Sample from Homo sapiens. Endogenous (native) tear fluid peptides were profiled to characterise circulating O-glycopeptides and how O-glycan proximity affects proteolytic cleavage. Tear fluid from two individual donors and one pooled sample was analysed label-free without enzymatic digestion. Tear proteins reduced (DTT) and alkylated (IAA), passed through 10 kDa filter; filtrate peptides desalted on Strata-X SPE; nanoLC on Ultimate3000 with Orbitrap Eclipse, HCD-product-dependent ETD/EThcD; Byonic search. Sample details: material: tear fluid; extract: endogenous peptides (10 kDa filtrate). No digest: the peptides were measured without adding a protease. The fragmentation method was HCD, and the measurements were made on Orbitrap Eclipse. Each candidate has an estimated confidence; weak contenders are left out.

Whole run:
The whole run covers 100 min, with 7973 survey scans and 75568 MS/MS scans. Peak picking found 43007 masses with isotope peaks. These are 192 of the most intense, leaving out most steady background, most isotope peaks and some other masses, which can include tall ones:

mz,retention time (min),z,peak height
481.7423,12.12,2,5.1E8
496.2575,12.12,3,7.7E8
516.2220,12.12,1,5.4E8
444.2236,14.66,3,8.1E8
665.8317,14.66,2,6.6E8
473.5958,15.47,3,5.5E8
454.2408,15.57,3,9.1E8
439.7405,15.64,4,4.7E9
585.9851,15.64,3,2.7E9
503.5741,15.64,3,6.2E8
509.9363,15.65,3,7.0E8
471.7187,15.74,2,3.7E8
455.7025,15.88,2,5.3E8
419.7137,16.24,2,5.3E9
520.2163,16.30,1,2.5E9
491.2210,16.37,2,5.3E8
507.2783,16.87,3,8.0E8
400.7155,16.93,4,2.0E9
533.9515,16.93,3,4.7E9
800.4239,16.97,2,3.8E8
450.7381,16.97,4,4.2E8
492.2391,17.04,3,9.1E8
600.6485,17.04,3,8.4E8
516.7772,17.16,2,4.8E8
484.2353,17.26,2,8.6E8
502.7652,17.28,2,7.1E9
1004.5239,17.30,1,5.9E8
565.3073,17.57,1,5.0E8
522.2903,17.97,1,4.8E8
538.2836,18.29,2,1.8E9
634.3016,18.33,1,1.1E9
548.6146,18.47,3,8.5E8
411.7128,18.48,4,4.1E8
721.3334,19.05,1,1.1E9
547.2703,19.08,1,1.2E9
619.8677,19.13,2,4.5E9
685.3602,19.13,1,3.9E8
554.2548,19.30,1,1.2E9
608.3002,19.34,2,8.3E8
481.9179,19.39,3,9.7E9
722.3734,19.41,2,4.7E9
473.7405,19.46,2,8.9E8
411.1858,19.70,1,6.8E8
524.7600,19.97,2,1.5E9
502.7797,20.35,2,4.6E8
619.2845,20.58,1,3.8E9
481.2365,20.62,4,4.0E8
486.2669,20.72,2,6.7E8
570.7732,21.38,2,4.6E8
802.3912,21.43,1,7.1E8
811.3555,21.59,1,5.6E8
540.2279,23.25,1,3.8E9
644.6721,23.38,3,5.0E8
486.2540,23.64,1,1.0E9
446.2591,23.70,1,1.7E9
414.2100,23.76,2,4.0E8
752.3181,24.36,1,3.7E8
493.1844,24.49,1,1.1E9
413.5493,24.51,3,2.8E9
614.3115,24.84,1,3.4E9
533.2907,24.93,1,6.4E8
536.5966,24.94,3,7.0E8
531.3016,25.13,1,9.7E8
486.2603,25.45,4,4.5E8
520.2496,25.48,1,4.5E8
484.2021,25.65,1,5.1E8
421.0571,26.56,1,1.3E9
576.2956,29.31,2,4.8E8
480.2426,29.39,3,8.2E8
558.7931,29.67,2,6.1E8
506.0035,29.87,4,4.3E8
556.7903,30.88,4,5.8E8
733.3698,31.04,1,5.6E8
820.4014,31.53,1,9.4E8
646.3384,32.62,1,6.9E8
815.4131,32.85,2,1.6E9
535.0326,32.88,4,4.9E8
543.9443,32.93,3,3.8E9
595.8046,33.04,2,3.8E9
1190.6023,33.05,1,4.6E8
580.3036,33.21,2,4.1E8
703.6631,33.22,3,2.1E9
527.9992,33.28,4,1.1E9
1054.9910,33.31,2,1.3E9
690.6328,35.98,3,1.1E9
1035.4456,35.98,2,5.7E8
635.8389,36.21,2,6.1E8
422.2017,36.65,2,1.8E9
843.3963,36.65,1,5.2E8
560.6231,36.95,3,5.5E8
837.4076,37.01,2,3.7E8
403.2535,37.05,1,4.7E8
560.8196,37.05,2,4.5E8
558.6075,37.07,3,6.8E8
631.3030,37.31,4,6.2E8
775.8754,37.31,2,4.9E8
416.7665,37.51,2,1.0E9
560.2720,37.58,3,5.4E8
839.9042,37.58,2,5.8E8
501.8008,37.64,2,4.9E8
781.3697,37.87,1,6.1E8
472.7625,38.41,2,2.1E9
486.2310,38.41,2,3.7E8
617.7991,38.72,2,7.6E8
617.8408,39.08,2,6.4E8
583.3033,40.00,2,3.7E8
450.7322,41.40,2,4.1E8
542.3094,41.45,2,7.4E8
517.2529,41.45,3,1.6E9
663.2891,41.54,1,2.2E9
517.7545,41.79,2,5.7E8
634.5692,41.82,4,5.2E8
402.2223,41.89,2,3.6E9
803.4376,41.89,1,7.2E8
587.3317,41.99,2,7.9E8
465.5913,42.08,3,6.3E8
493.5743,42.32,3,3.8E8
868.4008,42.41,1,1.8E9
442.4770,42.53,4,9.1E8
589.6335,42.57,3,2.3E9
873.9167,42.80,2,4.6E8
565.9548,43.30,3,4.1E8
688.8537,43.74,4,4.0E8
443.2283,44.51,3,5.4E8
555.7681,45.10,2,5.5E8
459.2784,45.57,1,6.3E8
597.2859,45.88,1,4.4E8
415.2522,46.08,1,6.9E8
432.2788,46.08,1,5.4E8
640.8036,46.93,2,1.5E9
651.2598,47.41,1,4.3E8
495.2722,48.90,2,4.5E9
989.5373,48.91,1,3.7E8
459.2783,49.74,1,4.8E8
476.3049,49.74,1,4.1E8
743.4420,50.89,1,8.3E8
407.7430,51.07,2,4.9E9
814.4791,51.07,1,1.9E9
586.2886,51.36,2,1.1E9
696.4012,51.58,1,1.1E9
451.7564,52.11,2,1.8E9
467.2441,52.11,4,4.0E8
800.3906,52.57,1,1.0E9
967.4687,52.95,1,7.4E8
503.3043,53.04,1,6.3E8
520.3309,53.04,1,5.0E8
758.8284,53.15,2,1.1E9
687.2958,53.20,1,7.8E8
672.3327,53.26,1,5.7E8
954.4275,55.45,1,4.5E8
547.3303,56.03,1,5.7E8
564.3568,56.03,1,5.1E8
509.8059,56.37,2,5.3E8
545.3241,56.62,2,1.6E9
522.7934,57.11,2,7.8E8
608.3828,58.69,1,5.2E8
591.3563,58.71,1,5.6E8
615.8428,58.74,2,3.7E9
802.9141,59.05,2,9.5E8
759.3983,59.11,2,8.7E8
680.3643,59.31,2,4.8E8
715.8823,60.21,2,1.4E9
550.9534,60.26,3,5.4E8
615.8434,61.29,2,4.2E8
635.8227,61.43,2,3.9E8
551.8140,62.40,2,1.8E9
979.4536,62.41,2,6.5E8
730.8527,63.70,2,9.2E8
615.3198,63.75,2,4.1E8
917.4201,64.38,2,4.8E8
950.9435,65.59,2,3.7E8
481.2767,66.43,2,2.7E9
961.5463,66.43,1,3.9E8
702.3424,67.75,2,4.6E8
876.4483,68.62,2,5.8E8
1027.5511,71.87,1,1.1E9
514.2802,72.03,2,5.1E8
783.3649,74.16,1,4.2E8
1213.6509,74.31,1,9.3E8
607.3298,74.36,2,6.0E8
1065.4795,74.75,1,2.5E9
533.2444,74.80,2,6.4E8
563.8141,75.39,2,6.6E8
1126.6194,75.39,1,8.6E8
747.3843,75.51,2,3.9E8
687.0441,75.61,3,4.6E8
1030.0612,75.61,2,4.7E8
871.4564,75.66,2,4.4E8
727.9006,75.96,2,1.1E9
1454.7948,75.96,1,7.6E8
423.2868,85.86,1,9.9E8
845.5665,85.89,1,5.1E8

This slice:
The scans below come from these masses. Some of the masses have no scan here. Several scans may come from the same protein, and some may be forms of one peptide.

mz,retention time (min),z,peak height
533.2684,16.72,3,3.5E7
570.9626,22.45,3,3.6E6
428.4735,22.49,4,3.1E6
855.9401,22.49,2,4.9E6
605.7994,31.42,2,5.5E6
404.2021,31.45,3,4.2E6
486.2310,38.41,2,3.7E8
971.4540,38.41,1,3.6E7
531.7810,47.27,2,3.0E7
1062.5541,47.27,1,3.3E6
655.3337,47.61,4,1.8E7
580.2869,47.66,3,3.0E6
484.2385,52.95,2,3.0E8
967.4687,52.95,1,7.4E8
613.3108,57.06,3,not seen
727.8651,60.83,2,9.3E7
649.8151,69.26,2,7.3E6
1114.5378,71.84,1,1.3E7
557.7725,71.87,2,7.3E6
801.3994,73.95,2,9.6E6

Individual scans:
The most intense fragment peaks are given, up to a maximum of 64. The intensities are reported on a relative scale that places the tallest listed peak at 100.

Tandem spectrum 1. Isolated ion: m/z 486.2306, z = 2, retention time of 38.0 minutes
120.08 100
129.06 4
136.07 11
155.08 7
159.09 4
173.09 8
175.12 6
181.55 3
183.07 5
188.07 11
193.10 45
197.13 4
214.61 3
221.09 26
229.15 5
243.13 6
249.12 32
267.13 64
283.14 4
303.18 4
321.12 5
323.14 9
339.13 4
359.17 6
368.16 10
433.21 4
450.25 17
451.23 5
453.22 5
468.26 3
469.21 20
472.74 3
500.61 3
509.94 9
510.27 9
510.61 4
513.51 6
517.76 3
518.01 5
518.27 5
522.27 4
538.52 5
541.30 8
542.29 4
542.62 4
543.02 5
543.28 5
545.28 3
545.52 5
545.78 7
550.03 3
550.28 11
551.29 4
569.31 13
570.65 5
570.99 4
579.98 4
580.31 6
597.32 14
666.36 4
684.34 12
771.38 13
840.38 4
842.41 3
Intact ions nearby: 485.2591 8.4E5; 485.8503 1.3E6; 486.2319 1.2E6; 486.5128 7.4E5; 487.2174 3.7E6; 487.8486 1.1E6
Fragment ions: 175.12 -> y1 +R | 303.18 -> y2 +Q | 450.25 -> y3 +F | 597.32 -> y4 +F | 684.34 -> y5 +S | 771.38 -> y6 +S | 842.41 -> y7 +A | 433.21 -> y3-NH3 | 183.07 -> b2-H2O | 173.09 -> a2 | 469.21 -> internal SSFF | 120.08 -> immonium F
Call: EASSFFQR
Probability: 0.99
Source protein: Proline-rich protein 4 (PRR4, Q16378)

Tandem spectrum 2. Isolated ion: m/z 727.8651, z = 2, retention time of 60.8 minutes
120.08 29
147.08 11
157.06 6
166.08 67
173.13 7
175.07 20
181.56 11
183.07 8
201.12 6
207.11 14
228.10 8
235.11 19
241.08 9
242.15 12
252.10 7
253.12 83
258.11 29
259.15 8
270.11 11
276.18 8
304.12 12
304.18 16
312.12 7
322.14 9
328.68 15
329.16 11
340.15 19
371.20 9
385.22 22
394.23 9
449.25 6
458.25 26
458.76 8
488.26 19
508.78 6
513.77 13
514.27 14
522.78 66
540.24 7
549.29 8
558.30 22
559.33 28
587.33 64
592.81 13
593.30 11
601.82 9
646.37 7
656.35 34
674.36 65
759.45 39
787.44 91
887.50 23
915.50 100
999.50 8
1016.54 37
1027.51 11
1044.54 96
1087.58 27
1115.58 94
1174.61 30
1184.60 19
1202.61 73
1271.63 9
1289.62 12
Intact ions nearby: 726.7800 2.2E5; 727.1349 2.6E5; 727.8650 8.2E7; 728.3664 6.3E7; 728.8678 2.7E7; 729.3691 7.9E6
Fragment ions: 166.08 -> y1 +F | 253.12 -> y2 +S | 340.15 -> y3 +S | 540.24 -> y5 +EA | 304.18 -> b2 +RF | 488.26 -> b4 +PS | 587.33 -> b5 +V | 674.36 -> b6 +S | 787.44 -> b7 +L | 394.23 -> b7++ | 915.50 -> b8 +Q | 458.25 -> b8++ | 1044.54 -> b9 +E | 522.78 -> b9++ | 1115.58 -> b10 +A | 558.30 -> b10++ | 1202.61 -> b11 +S | 601.82 -> b11++ | 1289.62 -> b12 +S | 235.11 -> y2-H2O | 322.14 -> y3-H2O | 656.35 -> b6-H2O | 328.68 -> b6-H2O++ | 385.22 -> b7-H2O++ | 449.25 -> b8-H2O++ | 1027.51 -> b9-NH3 | 513.77 -> b9-H2O++ | 514.27 -> b9-NH3++ | 549.29 -> b10-H2O++ | 1184.60 -> b11-H2O | 592.81 -> b11-H2O++ | 593.30 -> b11-NH3++ | 1271.63 -> b12-H2O | 276.18 -> a2 | 559.33 -> a5 | 646.37 -> a6 | 759.45 -> a7 | 887.50 -> a8 | 1016.54 -> a9 | 1087.58 -> a10 | 1174.61 -> a11 | 147.08 -> internal SS-CO | 157.06 -> internal SS-H2O | 173.13 -> internal SL-CO | 175.07 -> internal SS | 201.12 -> internal SL | 242.15 -> internal LQ | 258.11 -> internal QE | 120.08 -> immonium F
Call: RFPSVSLQEASSF
Probability: 0.99
Source protein: Proline-rich protein 4 (PRR4, Q16378)

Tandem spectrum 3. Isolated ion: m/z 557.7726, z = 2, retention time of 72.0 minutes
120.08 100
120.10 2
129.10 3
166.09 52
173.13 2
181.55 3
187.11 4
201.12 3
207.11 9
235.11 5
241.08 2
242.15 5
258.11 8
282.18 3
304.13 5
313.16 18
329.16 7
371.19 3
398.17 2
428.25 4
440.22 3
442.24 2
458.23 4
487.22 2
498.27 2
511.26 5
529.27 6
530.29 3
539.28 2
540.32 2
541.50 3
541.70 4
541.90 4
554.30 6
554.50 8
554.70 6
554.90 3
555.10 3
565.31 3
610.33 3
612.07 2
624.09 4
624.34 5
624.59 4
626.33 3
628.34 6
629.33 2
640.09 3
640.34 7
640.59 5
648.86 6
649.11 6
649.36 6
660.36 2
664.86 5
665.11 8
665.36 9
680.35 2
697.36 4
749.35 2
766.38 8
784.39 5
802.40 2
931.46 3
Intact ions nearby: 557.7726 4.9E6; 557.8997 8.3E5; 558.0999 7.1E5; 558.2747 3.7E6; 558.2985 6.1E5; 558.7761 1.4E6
Fragment ions: 166.09 -> y1 +F | 313.16 -> y2 +F | 487.22 -> y4 +SS | 187.11 -> b2 +VS | 428.25 -> b4 +LQ | 628.34 -> b6 +EA | 802.40 -> b8 +SS | 282.18 -> b3-H2O | 539.28 -> b5-H2O | 697.36 -> b7-H2O | 784.39 -> b8-H2O | 931.46 -> b9-H2O | 173.13 -> internal SL-CO | 201.12 -> internal SL | 207.11 -> internal SF-CO | 235.11 -> internal SF | 242.15 -> internal LQ | 258.11 -> internal QE | 371.19 -> internal LQE | 458.23 -> internal SLQE | 120.08 -> immonium F
Call: VSLQEASSFF
Probability: 0.85
Source protein: Proline-rich protein 4 (PRR4, Q16378)

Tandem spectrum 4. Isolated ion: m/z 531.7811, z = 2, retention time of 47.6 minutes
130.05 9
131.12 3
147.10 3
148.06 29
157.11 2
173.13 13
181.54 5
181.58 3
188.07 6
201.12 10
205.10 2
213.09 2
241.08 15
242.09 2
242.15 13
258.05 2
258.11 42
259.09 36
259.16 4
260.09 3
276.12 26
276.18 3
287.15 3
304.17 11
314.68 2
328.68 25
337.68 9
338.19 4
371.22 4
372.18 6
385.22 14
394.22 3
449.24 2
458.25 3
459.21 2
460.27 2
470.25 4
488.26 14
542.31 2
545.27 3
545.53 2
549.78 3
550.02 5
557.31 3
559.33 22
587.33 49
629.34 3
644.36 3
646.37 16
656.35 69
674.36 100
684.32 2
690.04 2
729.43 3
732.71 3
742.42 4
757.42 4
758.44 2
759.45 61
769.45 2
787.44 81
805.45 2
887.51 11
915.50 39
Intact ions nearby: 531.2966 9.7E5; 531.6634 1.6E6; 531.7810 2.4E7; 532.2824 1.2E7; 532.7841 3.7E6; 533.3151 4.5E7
Relative to scan 2, the neutral mass is about 392.17 Da lighter. Shared peaks include that scan's b2, b4, b5, b6, b7, b7++, b8 and b8++.
Fragment ions: 148.06 -> y1 +E | 276.12 -> y2 +Q | 304.17 -> b2 +RF | 488.26 -> b4 +PS | 587.33 -> b5 +V | 674.36 -> b6 +S | 337.68 -> b6++ | 787.44 -> b7 +L | 394.22 -> b7++ | 915.50 -> b8 +Q | 458.25 -> b8++ | 130.05 -> y1-H2O | 258.11 -> y2-H2O | 259.09 -> y2-NH3 | 372.18 -> y3-NH3 | 459.21 -> y4-NH3 | 287.15 -> b2-NH3 | 470.25 -> b4-H2O | 656.35 -> b6-H2O | 328.68 -> b6-H2O++ | 385.22 -> b7-H2O++ | 276.18 -> a2 | 559.33 -> a5 | 646.37 -> a6 | 759.45 -> a7 | 173.13 -> internal SL-CO | 201.12 -> internal SL | 242.15 -> internal LQ
Call: RFPSVSLQE
Probability: 0.99
Source protein: Proline-rich protein 4 (PRR4, Q16378)

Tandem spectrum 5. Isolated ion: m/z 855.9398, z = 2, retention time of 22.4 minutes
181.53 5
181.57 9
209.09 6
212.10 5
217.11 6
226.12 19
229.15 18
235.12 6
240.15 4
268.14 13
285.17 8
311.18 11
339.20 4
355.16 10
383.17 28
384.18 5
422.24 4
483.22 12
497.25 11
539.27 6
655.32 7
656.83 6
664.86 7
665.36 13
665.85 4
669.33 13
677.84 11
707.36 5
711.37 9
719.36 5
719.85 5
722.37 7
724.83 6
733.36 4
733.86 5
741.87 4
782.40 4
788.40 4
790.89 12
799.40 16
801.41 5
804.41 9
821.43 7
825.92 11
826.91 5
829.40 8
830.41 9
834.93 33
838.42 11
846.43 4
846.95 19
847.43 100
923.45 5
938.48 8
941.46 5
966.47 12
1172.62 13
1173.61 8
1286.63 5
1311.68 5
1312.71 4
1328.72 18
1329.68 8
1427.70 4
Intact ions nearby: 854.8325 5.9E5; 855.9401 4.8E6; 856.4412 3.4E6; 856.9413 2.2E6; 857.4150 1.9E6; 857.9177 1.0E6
Fragment ions: 229.15 -> y2 +PL | 711.37 -> y6 | 1172.62 -> y10 | 1328.72 -> y11 +R | 664.86 -> y11++ | 722.37 -> y12++ +D | 268.14 -> b2 +[-17.0265]-QR | 383.17 -> b3 +D | 539.27 -> b4 +R | 707.36 -> b6 +PA | 677.84 -> b11++ | 741.87 -> b12++ +Q | 339.20 -> y3-H2O | 830.41 -> y7-H2O | 1311.68 -> y11-NH3 | 846.43 -> b7-NH3 | 669.33 -> b11-NH3++ | 733.36 -> b12-NH3++ | 240.15 -> a2 | 846.95 -> prec-H2O++ | 847.43 -> prec-NH3++ | 226.12 -> internal PQ | 235.12 -> internal HP | 355.16 -> internal PQE | 733.86 -> b12-NH3++ iso1
Call: [-17.0265]-QRDRPARHPQEQPL
Probability: 0.99
Source protein: Proline-rich protein 4 (PRR4, Q16378)

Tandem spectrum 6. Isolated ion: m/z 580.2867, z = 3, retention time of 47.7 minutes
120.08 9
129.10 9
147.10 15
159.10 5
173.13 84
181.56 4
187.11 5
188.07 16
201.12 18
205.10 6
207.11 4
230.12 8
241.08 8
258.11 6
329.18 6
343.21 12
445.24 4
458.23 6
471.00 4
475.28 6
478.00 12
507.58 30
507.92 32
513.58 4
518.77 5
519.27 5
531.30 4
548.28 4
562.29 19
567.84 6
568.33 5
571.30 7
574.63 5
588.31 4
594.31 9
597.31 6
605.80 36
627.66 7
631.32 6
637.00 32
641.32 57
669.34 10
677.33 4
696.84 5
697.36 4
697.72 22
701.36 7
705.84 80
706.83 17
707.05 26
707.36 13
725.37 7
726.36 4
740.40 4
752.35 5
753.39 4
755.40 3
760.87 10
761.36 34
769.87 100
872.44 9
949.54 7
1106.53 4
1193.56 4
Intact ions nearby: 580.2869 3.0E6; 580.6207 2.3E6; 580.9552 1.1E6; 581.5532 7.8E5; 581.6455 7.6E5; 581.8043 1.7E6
Fragment ions: 187.11 -> y2 +PA | 343.21 -> y3 +R | 458.23 -> y4 +D | 445.24 -> y7++ +FQR | 518.77 -> y8++ +F | 562.29 -> y9++ +S | 605.80 -> y10++ +S | 705.84 -> y12++ +EA | 769.87 -> y13++ +Q | 513.58 -> y13+++ | 201.12 -> b2 +SL | 329.18 -> b3 +Q | 641.32 -> b11++ | 597.31 -> y5-NH3 | 725.37 -> y6-NH3 | 872.44 -> y7-NH3 | 1106.53 -> y9-NH3 | 1193.56 -> y10-NH3 | 696.84 -> y12-H2O++ | 760.87 -> y13-H2O++ | 761.36 -> y13-NH3++ | 173.13 -> a2 | 230.12 -> internal QE-CO | 258.11 -> internal QE | 120.08 -> immonium F | 519.27 -> y8++ iso1
Call: SLQEASSFFQRDRPA
Probability: 0.99
Source protein: Proline-rich protein 4 (PRR4, Q16378)

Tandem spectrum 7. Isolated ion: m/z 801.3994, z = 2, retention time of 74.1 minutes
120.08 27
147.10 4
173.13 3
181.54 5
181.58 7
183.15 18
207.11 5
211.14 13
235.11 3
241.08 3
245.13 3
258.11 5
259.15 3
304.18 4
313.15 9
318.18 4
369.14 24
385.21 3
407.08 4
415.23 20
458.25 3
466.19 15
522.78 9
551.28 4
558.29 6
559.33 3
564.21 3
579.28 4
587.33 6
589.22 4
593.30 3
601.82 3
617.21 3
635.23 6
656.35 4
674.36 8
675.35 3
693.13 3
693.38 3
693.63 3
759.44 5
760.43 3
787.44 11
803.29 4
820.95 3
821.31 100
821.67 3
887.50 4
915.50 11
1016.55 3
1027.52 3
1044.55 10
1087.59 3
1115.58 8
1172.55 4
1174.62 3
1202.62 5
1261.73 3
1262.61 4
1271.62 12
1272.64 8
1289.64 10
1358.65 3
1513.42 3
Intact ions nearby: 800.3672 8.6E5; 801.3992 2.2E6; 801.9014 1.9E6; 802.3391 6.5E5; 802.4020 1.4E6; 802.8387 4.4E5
Against scan 2, the neutral mass is about 147.07 Da heavier. The peaks in common include scan 2's b8++, b9, b9++, b10, b10++, b11, b11++ and b12. Shifted by that mass: scan 2's y1 to 313.15 (y2 here).
Fragment ions: 313.15 -> y2 +FF | 304.18 -> b2 +RF | 587.33 -> b5 +PSV | 674.36 -> b6 +S | 787.44 -> b7 +L | 915.50 -> b8 +Q | 458.25 -> b8++ | 1044.55 -> b9 +E | 522.78 -> b9++ | 1115.58 -> b10 +A | 558.29 -> b10++ | 1202.62 -> b11 +S | 601.82 -> b11++ | 1289.64 -> b12 +S | 656.35 -> b6-H2O | 385.21 -> b7-H2O++ | 1027.52 -> b9-NH3 | 593.30 -> b11-NH3++ | 1271.62 -> b12-H2O | 1272.64 -> b12-NH3 | 887.50 -> a8 | 1016.55 -> a9 | 1087.59 -> a10 | 1174.62 -> a11 | 120.08 -> immonium F
Call: RFPSVSLQEASSFF
Probability: 0.99
Source protein: Proline-rich protein 4 (PRR4, Q16378)

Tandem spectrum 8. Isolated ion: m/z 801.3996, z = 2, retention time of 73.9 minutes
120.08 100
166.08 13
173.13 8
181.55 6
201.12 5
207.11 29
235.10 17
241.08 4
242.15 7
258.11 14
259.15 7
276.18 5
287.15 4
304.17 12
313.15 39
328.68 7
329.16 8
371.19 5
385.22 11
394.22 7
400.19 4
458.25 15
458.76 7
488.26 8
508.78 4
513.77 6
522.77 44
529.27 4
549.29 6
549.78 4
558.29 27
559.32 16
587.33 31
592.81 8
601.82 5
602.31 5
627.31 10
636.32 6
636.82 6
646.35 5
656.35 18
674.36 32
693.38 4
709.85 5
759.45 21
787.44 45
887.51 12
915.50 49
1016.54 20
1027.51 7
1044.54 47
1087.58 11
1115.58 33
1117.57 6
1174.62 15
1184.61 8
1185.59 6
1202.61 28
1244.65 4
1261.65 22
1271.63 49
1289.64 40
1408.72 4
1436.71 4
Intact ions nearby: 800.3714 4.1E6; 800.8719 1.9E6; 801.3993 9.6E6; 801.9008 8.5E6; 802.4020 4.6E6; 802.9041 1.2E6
Same precursor as scan 7 and at about the same time. The peaks in common include that scan's b9, b9++, b10, b10++, b11, b11++, b12 and y2.
Fragment ions: 166.08 -> y1 +F | 313.15 -> y2 +F | 400.19 -> y3 +S | 304.17 -> b2 +RF | 488.26 -> b4 +PS | 587.33 -> b5 +V | 674.36 -> b6 +S | 787.44 -> b7 +L | 394.22 -> b7++ | 915.50 -> b8 +Q | 1044.54 -> b9 +E | 522.77 -> b9++ | 1115.58 -> b10 +A | 558.29 -> b10++ | 1202.61 -> b11 +S | 601.82 -> b11++ | 1289.64 -> b12 +S | 1436.71 -> b13 +F | 287.15 -> b2-NH3 | 656.35 -> b6-H2O | 385.22 -> b7-H2O++ | 1027.51 -> b9-NH3 | 513.77 -> b9-H2O++ | 549.29 -> b10-H2O++ | 549.78 -> b10-NH3++ | 1184.61 -> b11-H2O | 1185.59 -> b11-NH3 | 592.81 -> b11-H2O++ | 1271.63 -> b12-H2O | 636.32 -> b12-H2O++ | 709.85 -> b13-H2O++ | 276.18 -> a2 | 759.45 -> a7 | 887.51 -> a8 | 1016.54 -> a9 | 1087.58 -> a10 | 1174.62 -> a11 | 1261.65 -> a12 | 1408.72 -> a13 | 235.10 -> internal SF | 242.15 -> internal LQ | 258.11 -> internal QE | 371.19 -> internal LQE | 120.08 -> immonium F | 636.82 -> b12-H2O++ iso1
Call: RFPSVSLQEASSFF
Probability: 0.99
Source protein: Proline-rich protein 4 (PRR4, Q16378)

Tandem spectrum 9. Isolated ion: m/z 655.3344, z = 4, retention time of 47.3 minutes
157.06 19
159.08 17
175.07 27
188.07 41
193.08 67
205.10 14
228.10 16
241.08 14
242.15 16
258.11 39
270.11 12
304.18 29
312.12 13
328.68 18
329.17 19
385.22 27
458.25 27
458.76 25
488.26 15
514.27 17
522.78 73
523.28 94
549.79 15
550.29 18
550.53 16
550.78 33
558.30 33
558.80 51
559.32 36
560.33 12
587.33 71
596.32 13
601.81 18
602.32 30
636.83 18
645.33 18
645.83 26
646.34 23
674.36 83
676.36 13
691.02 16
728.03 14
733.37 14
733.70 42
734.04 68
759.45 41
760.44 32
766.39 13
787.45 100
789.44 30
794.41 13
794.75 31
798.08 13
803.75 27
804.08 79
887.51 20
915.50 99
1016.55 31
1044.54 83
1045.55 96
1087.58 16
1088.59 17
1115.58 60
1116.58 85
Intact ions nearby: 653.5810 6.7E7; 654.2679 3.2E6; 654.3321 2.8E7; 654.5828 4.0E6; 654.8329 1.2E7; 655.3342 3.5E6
Against scan 8, the neutral mass is about 1016.52 Da heavier. Shared peaks include scan 8's b6, b7, b8, b9, b9++, b10, b10++ and b11++.
Fragment ions: 304.18 -> b2 +RF | 488.26 -> b4 +PS | 587.33 -> b5 +V | 674.36 -> b6 +S | 787.45 -> b7 +L | 915.50 -> b8 +Q | 458.25 -> b8++ | 1044.54 -> b9 +E | 522.78 -> b9++ | 1115.58 -> b10 +A | 558.30 -> b10++ | 601.81 -> b11++ +S | 645.33 -> b12++ +S | 328.68 -> b6-H2O++ | 329.17 -> b6-NH3++ | 385.22 -> b7-H2O++ | 514.27 -> b9-NH3++ | 549.79 -> b10-NH3++ | 759.45 -> a7 | 887.51 -> a8 | 1016.55 -> a9 | 523.28 -> b9++ iso1 | 550.29 -> b10-NH3++ iso1 | 645.83 -> b12++ iso1 | 1045.55 -> b9 iso1
Call: RFPSVSLQEASSFFQRDRPARH
Probability: 0.90
Source protein: Proline-rich protein 4 (PRR4, Q16378)

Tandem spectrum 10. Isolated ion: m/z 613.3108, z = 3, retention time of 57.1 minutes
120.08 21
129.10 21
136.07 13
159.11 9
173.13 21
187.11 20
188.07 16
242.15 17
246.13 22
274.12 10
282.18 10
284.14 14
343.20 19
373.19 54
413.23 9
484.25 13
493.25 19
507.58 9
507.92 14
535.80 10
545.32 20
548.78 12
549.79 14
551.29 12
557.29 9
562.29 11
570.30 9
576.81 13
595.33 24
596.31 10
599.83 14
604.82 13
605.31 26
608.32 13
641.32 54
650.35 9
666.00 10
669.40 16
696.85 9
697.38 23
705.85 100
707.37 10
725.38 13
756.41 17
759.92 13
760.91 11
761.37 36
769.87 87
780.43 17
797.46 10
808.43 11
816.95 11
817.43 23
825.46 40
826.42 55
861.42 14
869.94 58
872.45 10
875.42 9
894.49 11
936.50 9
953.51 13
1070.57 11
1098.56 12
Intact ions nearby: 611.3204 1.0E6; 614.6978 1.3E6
Compared with scan 6, this peptide measures about 99.07 Da heavier. Shared peaks include scan 6's y9++, y12++ and y13++.
Fragment ions: 562.29 -> y9++ | 641.32 -> y11++ +AS | 705.85 -> y12++ +E | 769.87 -> y13++ +Q | 869.94 -> y15++ +SL | 187.11 -> b2 +VS | 557.29 -> b5 +LQE | 826.42 -> b14++ | 725.38 -> y6-NH3 | 872.45 -> y7-NH3 | 761.37 -> y13-NH3++ | 861.42 -> y15-NH3++ | 282.18 -> b3-H2O | 159.11 -> a2 | 242.15 -> internal LQ | 120.08 -> immonium F
Call: VSLQEASSFFQRDRPA
Probability: 0.99
Source protein: Proline-rich protein 4 (PRR4, Q16378)

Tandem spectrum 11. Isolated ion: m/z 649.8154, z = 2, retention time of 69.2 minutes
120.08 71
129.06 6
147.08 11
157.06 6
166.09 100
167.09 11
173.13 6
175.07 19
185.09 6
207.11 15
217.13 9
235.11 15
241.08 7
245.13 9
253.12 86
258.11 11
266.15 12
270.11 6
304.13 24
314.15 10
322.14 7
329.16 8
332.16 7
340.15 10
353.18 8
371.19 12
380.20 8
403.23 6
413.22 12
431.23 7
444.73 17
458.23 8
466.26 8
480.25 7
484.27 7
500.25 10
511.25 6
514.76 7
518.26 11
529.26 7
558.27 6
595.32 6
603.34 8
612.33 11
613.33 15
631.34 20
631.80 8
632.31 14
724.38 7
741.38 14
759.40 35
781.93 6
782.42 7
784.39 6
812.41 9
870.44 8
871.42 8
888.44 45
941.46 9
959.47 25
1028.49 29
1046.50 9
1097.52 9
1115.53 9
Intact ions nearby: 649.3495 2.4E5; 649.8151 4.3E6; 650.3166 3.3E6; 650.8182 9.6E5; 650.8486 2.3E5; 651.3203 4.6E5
Relative to scan 2, the neutral mass is about 156.10 Da lighter. The peaks in common include scan 2's y1, y2 and y3. Shifted by that mass: scan 2's b4 to 332.16 (b3 here), b5 to 431.23 (b4 here), b6 to 518.26 (b5 here), b7 to 631.34 (b6 here), b8 to 759.40 (b7 here).
Fragment ions: 166.09 -> y1 +F | 253.12 -> y2 +S | 340.15 -> y3 +S | 245.13 -> b2 +FP | 332.16 -> b3 +S | 431.23 -> b4 +V | 518.26 -> b5 +S | 631.34 -> b6 +L | 759.40 -> b7 +Q | 888.44 -> b8 +E | 959.47 -> b9 +A | 1046.50 -> b10 +S | 235.11 -> y2-H2O | 322.14 -> y3-H2O | 314.15 -> b3-H2O | 413.22 -> b4-H2O | 500.25 -> b5-H2O | 613.33 -> b6-H2O | 741.38 -> b7-H2O | 870.44 -> b8-H2O | 871.42 -> b8-NH3 | 941.46 -> b9-H2O | 1028.49 -> b10-H2O | 1115.53 -> b11-H2O | 217.13 -> a2 | 403.23 -> a4 | 603.34 -> a6 | 147.08 -> internal SS-CO | 157.06 -> internal SS-H2O | 175.07 -> internal SS | 185.09 -> internal PS | 353.18 -> internal LQE-H2O | 371.19 -> internal LQE | 612.33 -> internal PSVSLQ | 120.08 -> immonium F
Call: FPSVSLQEASSF
Probability: 0.75
Runners-up: PFSVSLQEASSF (0.20)
The order of two neighbouring residues is in doubt.
Source protein: Proline-rich protein 4 (PRR4, Q16378), if the peptide is right

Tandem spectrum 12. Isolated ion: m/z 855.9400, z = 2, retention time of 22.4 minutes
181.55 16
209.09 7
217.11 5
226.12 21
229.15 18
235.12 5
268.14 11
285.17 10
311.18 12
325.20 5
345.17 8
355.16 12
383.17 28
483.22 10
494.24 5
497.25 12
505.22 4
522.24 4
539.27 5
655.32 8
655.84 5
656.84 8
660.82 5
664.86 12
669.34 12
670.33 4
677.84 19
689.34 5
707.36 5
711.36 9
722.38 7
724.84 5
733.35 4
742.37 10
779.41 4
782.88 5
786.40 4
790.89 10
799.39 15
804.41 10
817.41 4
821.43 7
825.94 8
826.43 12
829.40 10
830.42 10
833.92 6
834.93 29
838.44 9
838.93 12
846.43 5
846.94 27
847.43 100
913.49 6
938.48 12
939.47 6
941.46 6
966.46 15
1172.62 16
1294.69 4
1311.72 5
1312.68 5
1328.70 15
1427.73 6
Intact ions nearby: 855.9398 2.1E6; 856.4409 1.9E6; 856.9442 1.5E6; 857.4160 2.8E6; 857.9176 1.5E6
The same precursor as scan 5 and at about the same time. Shared peaks include scan 5's b6, b11++, y2, y6, y10, y11, y11++ and y12++.
Fragment ions: 229.15 -> y2 +PL | 711.36 -> y6 | 1172.62 -> y10 | 1328.70 -> y11 +R | 664.86 -> y11++ | 722.38 -> y12++ +D | 268.14 -> b2 +[-17.0265]-QR | 383.17 -> b3 +D | 539.27 -> b4 +R | 707.36 -> b6 +PA | 677.84 -> b11++ | 830.42 -> y7-H2O | 522.24 -> b4-NH3 | 689.34 -> b6-H2O | 846.43 -> b7-NH3 | 669.34 -> b11-NH3++ | 733.35 -> b12-NH3++ | 846.94 -> prec-H2O++ | 847.43 -> prec-NH3++ | 226.12 -> internal PQ | 235.12 -> internal HP | 325.20 -> internal RPA | 355.16 -> internal PQE | 483.22 -> internal PQEQ
Call: [-17.0265]-QRDRPARHPQEQPL
Probability: 0.99
Source protein: Proline-rich protein 4 (PRR4, Q16378)

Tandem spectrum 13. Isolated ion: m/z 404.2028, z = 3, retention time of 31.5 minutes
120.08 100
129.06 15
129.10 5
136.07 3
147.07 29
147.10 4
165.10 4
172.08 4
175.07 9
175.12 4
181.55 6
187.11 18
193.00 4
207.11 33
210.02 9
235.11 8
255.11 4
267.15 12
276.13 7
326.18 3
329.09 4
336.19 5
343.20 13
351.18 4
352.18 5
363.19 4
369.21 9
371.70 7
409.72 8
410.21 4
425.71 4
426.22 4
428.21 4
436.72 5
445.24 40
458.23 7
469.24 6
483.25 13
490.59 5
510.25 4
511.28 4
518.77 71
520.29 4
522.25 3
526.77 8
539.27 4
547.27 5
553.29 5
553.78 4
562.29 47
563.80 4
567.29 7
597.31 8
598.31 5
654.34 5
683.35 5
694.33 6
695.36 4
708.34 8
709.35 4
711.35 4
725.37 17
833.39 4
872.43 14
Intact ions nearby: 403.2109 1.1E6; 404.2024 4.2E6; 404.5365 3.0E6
Relative to scan 6, the neutral mass is about 528.25 Da lighter. Recurring here: that scan's y2, y3, y4, y7++, y8++ and y9++.
Fragment ions: 187.11 -> y2 +PA | 343.20 -> y3 +R | 458.23 -> y4 +D | 371.70 -> y6++ +QR | 445.24 -> y7++ +F | 518.77 -> y8++ +F | 562.29 -> y9++ +S | 175.07 -> b2 +SS | 326.18 -> y3-NH3 | 597.31 -> y5-NH3 | 725.37 -> y6-NH3 | 363.19 -> y6-NH3++ | 872.43 -> y7-NH3 | 436.72 -> y7-NH3++ | 510.25 -> y8-NH3++ | 553.29 -> y9-H2O++ | 553.78 -> y9-NH3++ | 147.07 -> a2 | 276.13 -> internal FQ | 120.08 -> immonium F
Call: SSFFQRDRPA
Probability: 0.99
Source protein: Proline-rich protein 4 (PRR4, Q16378)

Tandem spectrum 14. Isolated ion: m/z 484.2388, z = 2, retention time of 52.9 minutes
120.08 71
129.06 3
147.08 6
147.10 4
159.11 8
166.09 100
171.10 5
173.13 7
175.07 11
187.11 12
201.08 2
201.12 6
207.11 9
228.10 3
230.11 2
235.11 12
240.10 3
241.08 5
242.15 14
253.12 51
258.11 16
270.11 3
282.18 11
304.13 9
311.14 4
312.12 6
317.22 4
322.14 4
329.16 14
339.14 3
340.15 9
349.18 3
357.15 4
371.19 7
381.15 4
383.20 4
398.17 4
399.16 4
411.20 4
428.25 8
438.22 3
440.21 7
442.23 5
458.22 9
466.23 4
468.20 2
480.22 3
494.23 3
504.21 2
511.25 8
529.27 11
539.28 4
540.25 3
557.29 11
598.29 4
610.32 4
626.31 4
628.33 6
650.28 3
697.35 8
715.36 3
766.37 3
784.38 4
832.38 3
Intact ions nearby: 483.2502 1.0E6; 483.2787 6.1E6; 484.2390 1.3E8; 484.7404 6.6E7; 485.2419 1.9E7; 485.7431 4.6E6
Against scan 3, this peptide measures about 147.07 Da lighter. Shared peaks include scan 3's b2, b4, b6 and y1. Shifted by that mass: scan 3's y4 to 340.15 (y3 here).
Fragment ions: 166.09 -> y1 +F | 253.12 -> y2 +S | 340.15 -> y3 +S | 187.11 -> b2 +VS | 428.25 -> b4 +LQ | 557.29 -> b5 +E | 628.33 -> b6 +A | 715.36 -> b7 +S | 235.11 -> y2-H2O | 322.14 -> y3-H2O | 650.28 -> y6-H2O | 282.18 -> b3-H2O | 539.28 -> b5-H2O | 610.32 -> b6-H2O | 697.35 -> b7-H2O | 784.38 -> b8-H2O | 159.11 -> a2 | 147.08 -> internal SS-CO | 173.13 -> internal SL-CO | 175.07 -> internal SS | 201.08 -> internal EA | 201.12 -> internal SL | 230.11 -> internal QE-CO | 240.10 -> internal QE-H2O | 242.15 -> internal LQ | 258.11 -> internal QE | 371.19 -> internal LQE | 442.23 -> internal LQEA | 458.22 -> internal SLQE | 120.08 -> immonium F
Call: VSLQEASSF
Probability: 0.95
Source protein: Proline-rich protein 4 (PRR4, Q16378)

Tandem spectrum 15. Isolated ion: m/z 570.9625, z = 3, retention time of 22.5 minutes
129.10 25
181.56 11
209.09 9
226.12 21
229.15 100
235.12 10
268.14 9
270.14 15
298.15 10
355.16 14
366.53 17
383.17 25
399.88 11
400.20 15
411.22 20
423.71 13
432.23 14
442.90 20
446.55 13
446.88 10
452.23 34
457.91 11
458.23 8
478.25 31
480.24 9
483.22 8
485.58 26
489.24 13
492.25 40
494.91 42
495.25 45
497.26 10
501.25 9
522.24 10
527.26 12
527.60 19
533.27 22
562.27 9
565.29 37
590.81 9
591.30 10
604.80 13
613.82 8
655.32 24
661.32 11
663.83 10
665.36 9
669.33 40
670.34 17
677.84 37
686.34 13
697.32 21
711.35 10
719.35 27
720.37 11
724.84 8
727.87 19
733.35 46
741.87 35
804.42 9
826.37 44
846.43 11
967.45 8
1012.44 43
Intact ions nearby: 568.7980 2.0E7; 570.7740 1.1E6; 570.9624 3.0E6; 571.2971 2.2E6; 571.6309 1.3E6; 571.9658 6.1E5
Same neutral mass as scan 12, in a different charge state and at about the same time. Shared peaks include that scan's b2, b3, b11++ and y2.
Fragment ions: 229.15 -> y2 +PL | 268.14 -> b2 +[-17.0265]-QR | 383.17 -> b3 +D | 270.14 -> b4++ +R | 432.23 -> b7++ +PAR | 677.84 -> b11++ | 741.87 -> b12++ +Q | 522.24 -> b4-NH3 | 846.43 -> b7-NH3 | 423.71 -> b7-NH3++ | 492.25 -> b8-NH3++ | 604.80 -> b10-NH3++ | 669.33 -> b11-NH3++ | 733.35 -> b12-NH3++ | 565.29 -> prec-NH3+++ | 355.16 -> internal PQE
Call: [-17.0265]-QRDRPARHPQEQPL
Probability: 0.90
Source protein: Proline-rich protein 4 (PRR4, Q16378)

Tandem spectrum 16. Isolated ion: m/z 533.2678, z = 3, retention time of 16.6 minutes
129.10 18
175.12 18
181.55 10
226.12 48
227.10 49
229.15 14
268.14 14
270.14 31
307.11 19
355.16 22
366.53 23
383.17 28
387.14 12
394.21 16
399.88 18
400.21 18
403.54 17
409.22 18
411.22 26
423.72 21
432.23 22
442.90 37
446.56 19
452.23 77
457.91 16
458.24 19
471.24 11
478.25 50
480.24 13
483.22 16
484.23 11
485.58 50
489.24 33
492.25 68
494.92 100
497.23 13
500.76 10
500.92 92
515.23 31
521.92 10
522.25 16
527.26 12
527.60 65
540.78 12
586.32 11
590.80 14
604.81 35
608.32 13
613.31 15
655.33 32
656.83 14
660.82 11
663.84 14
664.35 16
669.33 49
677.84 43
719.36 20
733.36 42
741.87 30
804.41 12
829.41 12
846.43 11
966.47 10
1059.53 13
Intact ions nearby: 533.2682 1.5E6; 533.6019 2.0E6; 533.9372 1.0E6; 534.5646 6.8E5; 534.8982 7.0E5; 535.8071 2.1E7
Against scan 5, this peptide measures about 113.08 Da lighter. Recurring here: that scan's b2, b3, b11++ and b12++. Moved by the same mass, divided by the ion's charge: scan 5's y10 to 1059.53 (y9 here), y11++ to 608.32 (y10++ here).
Fragment ions: 1059.53 -> y9 | 608.32 -> y10++ +R | 268.14 -> b2 +[-17.0265]-QR | 383.17 -> b3 +D | 270.14 -> b4++ +R | 432.23 -> b7++ +PAR | 500.76 -> b8++ +H | 613.31 -> b10++ +PQ | 677.84 -> b11++ +E | 741.87 -> b12++ +Q | 226.12 -> y2-H2O | 227.10 -> y2-NH3 | 355.16 -> y3-H2O | 483.22 -> y4-H2O | 656.83 -> y11-H2O++ | 522.25 -> b4-NH3 | 846.43 -> b7-NH3 | 423.72 -> b7-NH3++ | 492.25 -> b8-NH3++ | 540.78 -> b9-NH3++ | 604.81 -> b10-NH3++ | 669.33 -> b11-NH3++ | 733.36 -> b12-NH3++ | 527.26 -> prec-H2O+++ | 527.60 -> prec-NH3+++
Call: [-17.0265]-QRDRPARHPQEQP
Probability: 0.99
Source protein: Proline-rich protein 4 (PRR4, Q16378)

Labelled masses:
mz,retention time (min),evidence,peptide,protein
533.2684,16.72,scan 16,[-17.0265]-QRDRPARHPQEQP,PRR4
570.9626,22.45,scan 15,[-17.0265]-QRDRPARHPQEQPL,PRR4
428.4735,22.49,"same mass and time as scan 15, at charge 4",[-17.0265]-QRDRPARHPQEQPL,PRR4
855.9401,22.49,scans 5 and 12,[-17.0265]-QRDRPARHPQEQPL,PRR4
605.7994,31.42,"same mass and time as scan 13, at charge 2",SSFFQRDRPA,PRR4
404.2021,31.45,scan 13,SSFFQRDRPA,PRR4
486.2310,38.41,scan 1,EASSFFQR,PRR4
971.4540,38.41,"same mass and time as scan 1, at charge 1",EASSFFQR,PRR4
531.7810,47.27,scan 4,RFPSVSLQE,PRR4
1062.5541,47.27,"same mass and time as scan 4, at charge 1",RFPSVSLQE,PRR4
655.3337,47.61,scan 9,RFPSVSLQEASSFFQRDRPARH,PRR4
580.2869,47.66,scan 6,SLQEASSFFQRDRPA,PRR4
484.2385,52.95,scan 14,VSLQEASSF,PRR4
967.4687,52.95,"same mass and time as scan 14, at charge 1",VSLQEASSF,PRR4
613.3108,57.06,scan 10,VSLQEASSFFQRDRPA,PRR4
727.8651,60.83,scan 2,RFPSVSLQEASSF,PRR4
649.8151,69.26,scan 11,FPSVSLQEASSF (uncertain),"PRR4, if the peptide is right"
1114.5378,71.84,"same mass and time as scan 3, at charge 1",VSLQEASSFF,PRR4
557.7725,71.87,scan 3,VSLQEASSFF,PRR4
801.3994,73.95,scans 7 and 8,RFPSVSLQEASSFF,PRR4

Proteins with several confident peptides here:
- Scans 1, 2, 3, 4, 5, 6, 7, 8, 9, 10, 12, 13, 14, 15 and 16: 12 peptides of Proline-rich protein 4 (PRR4, Q16378). These scans cover residues 106-133 of its 134 residues. Scan 11 may belong here too.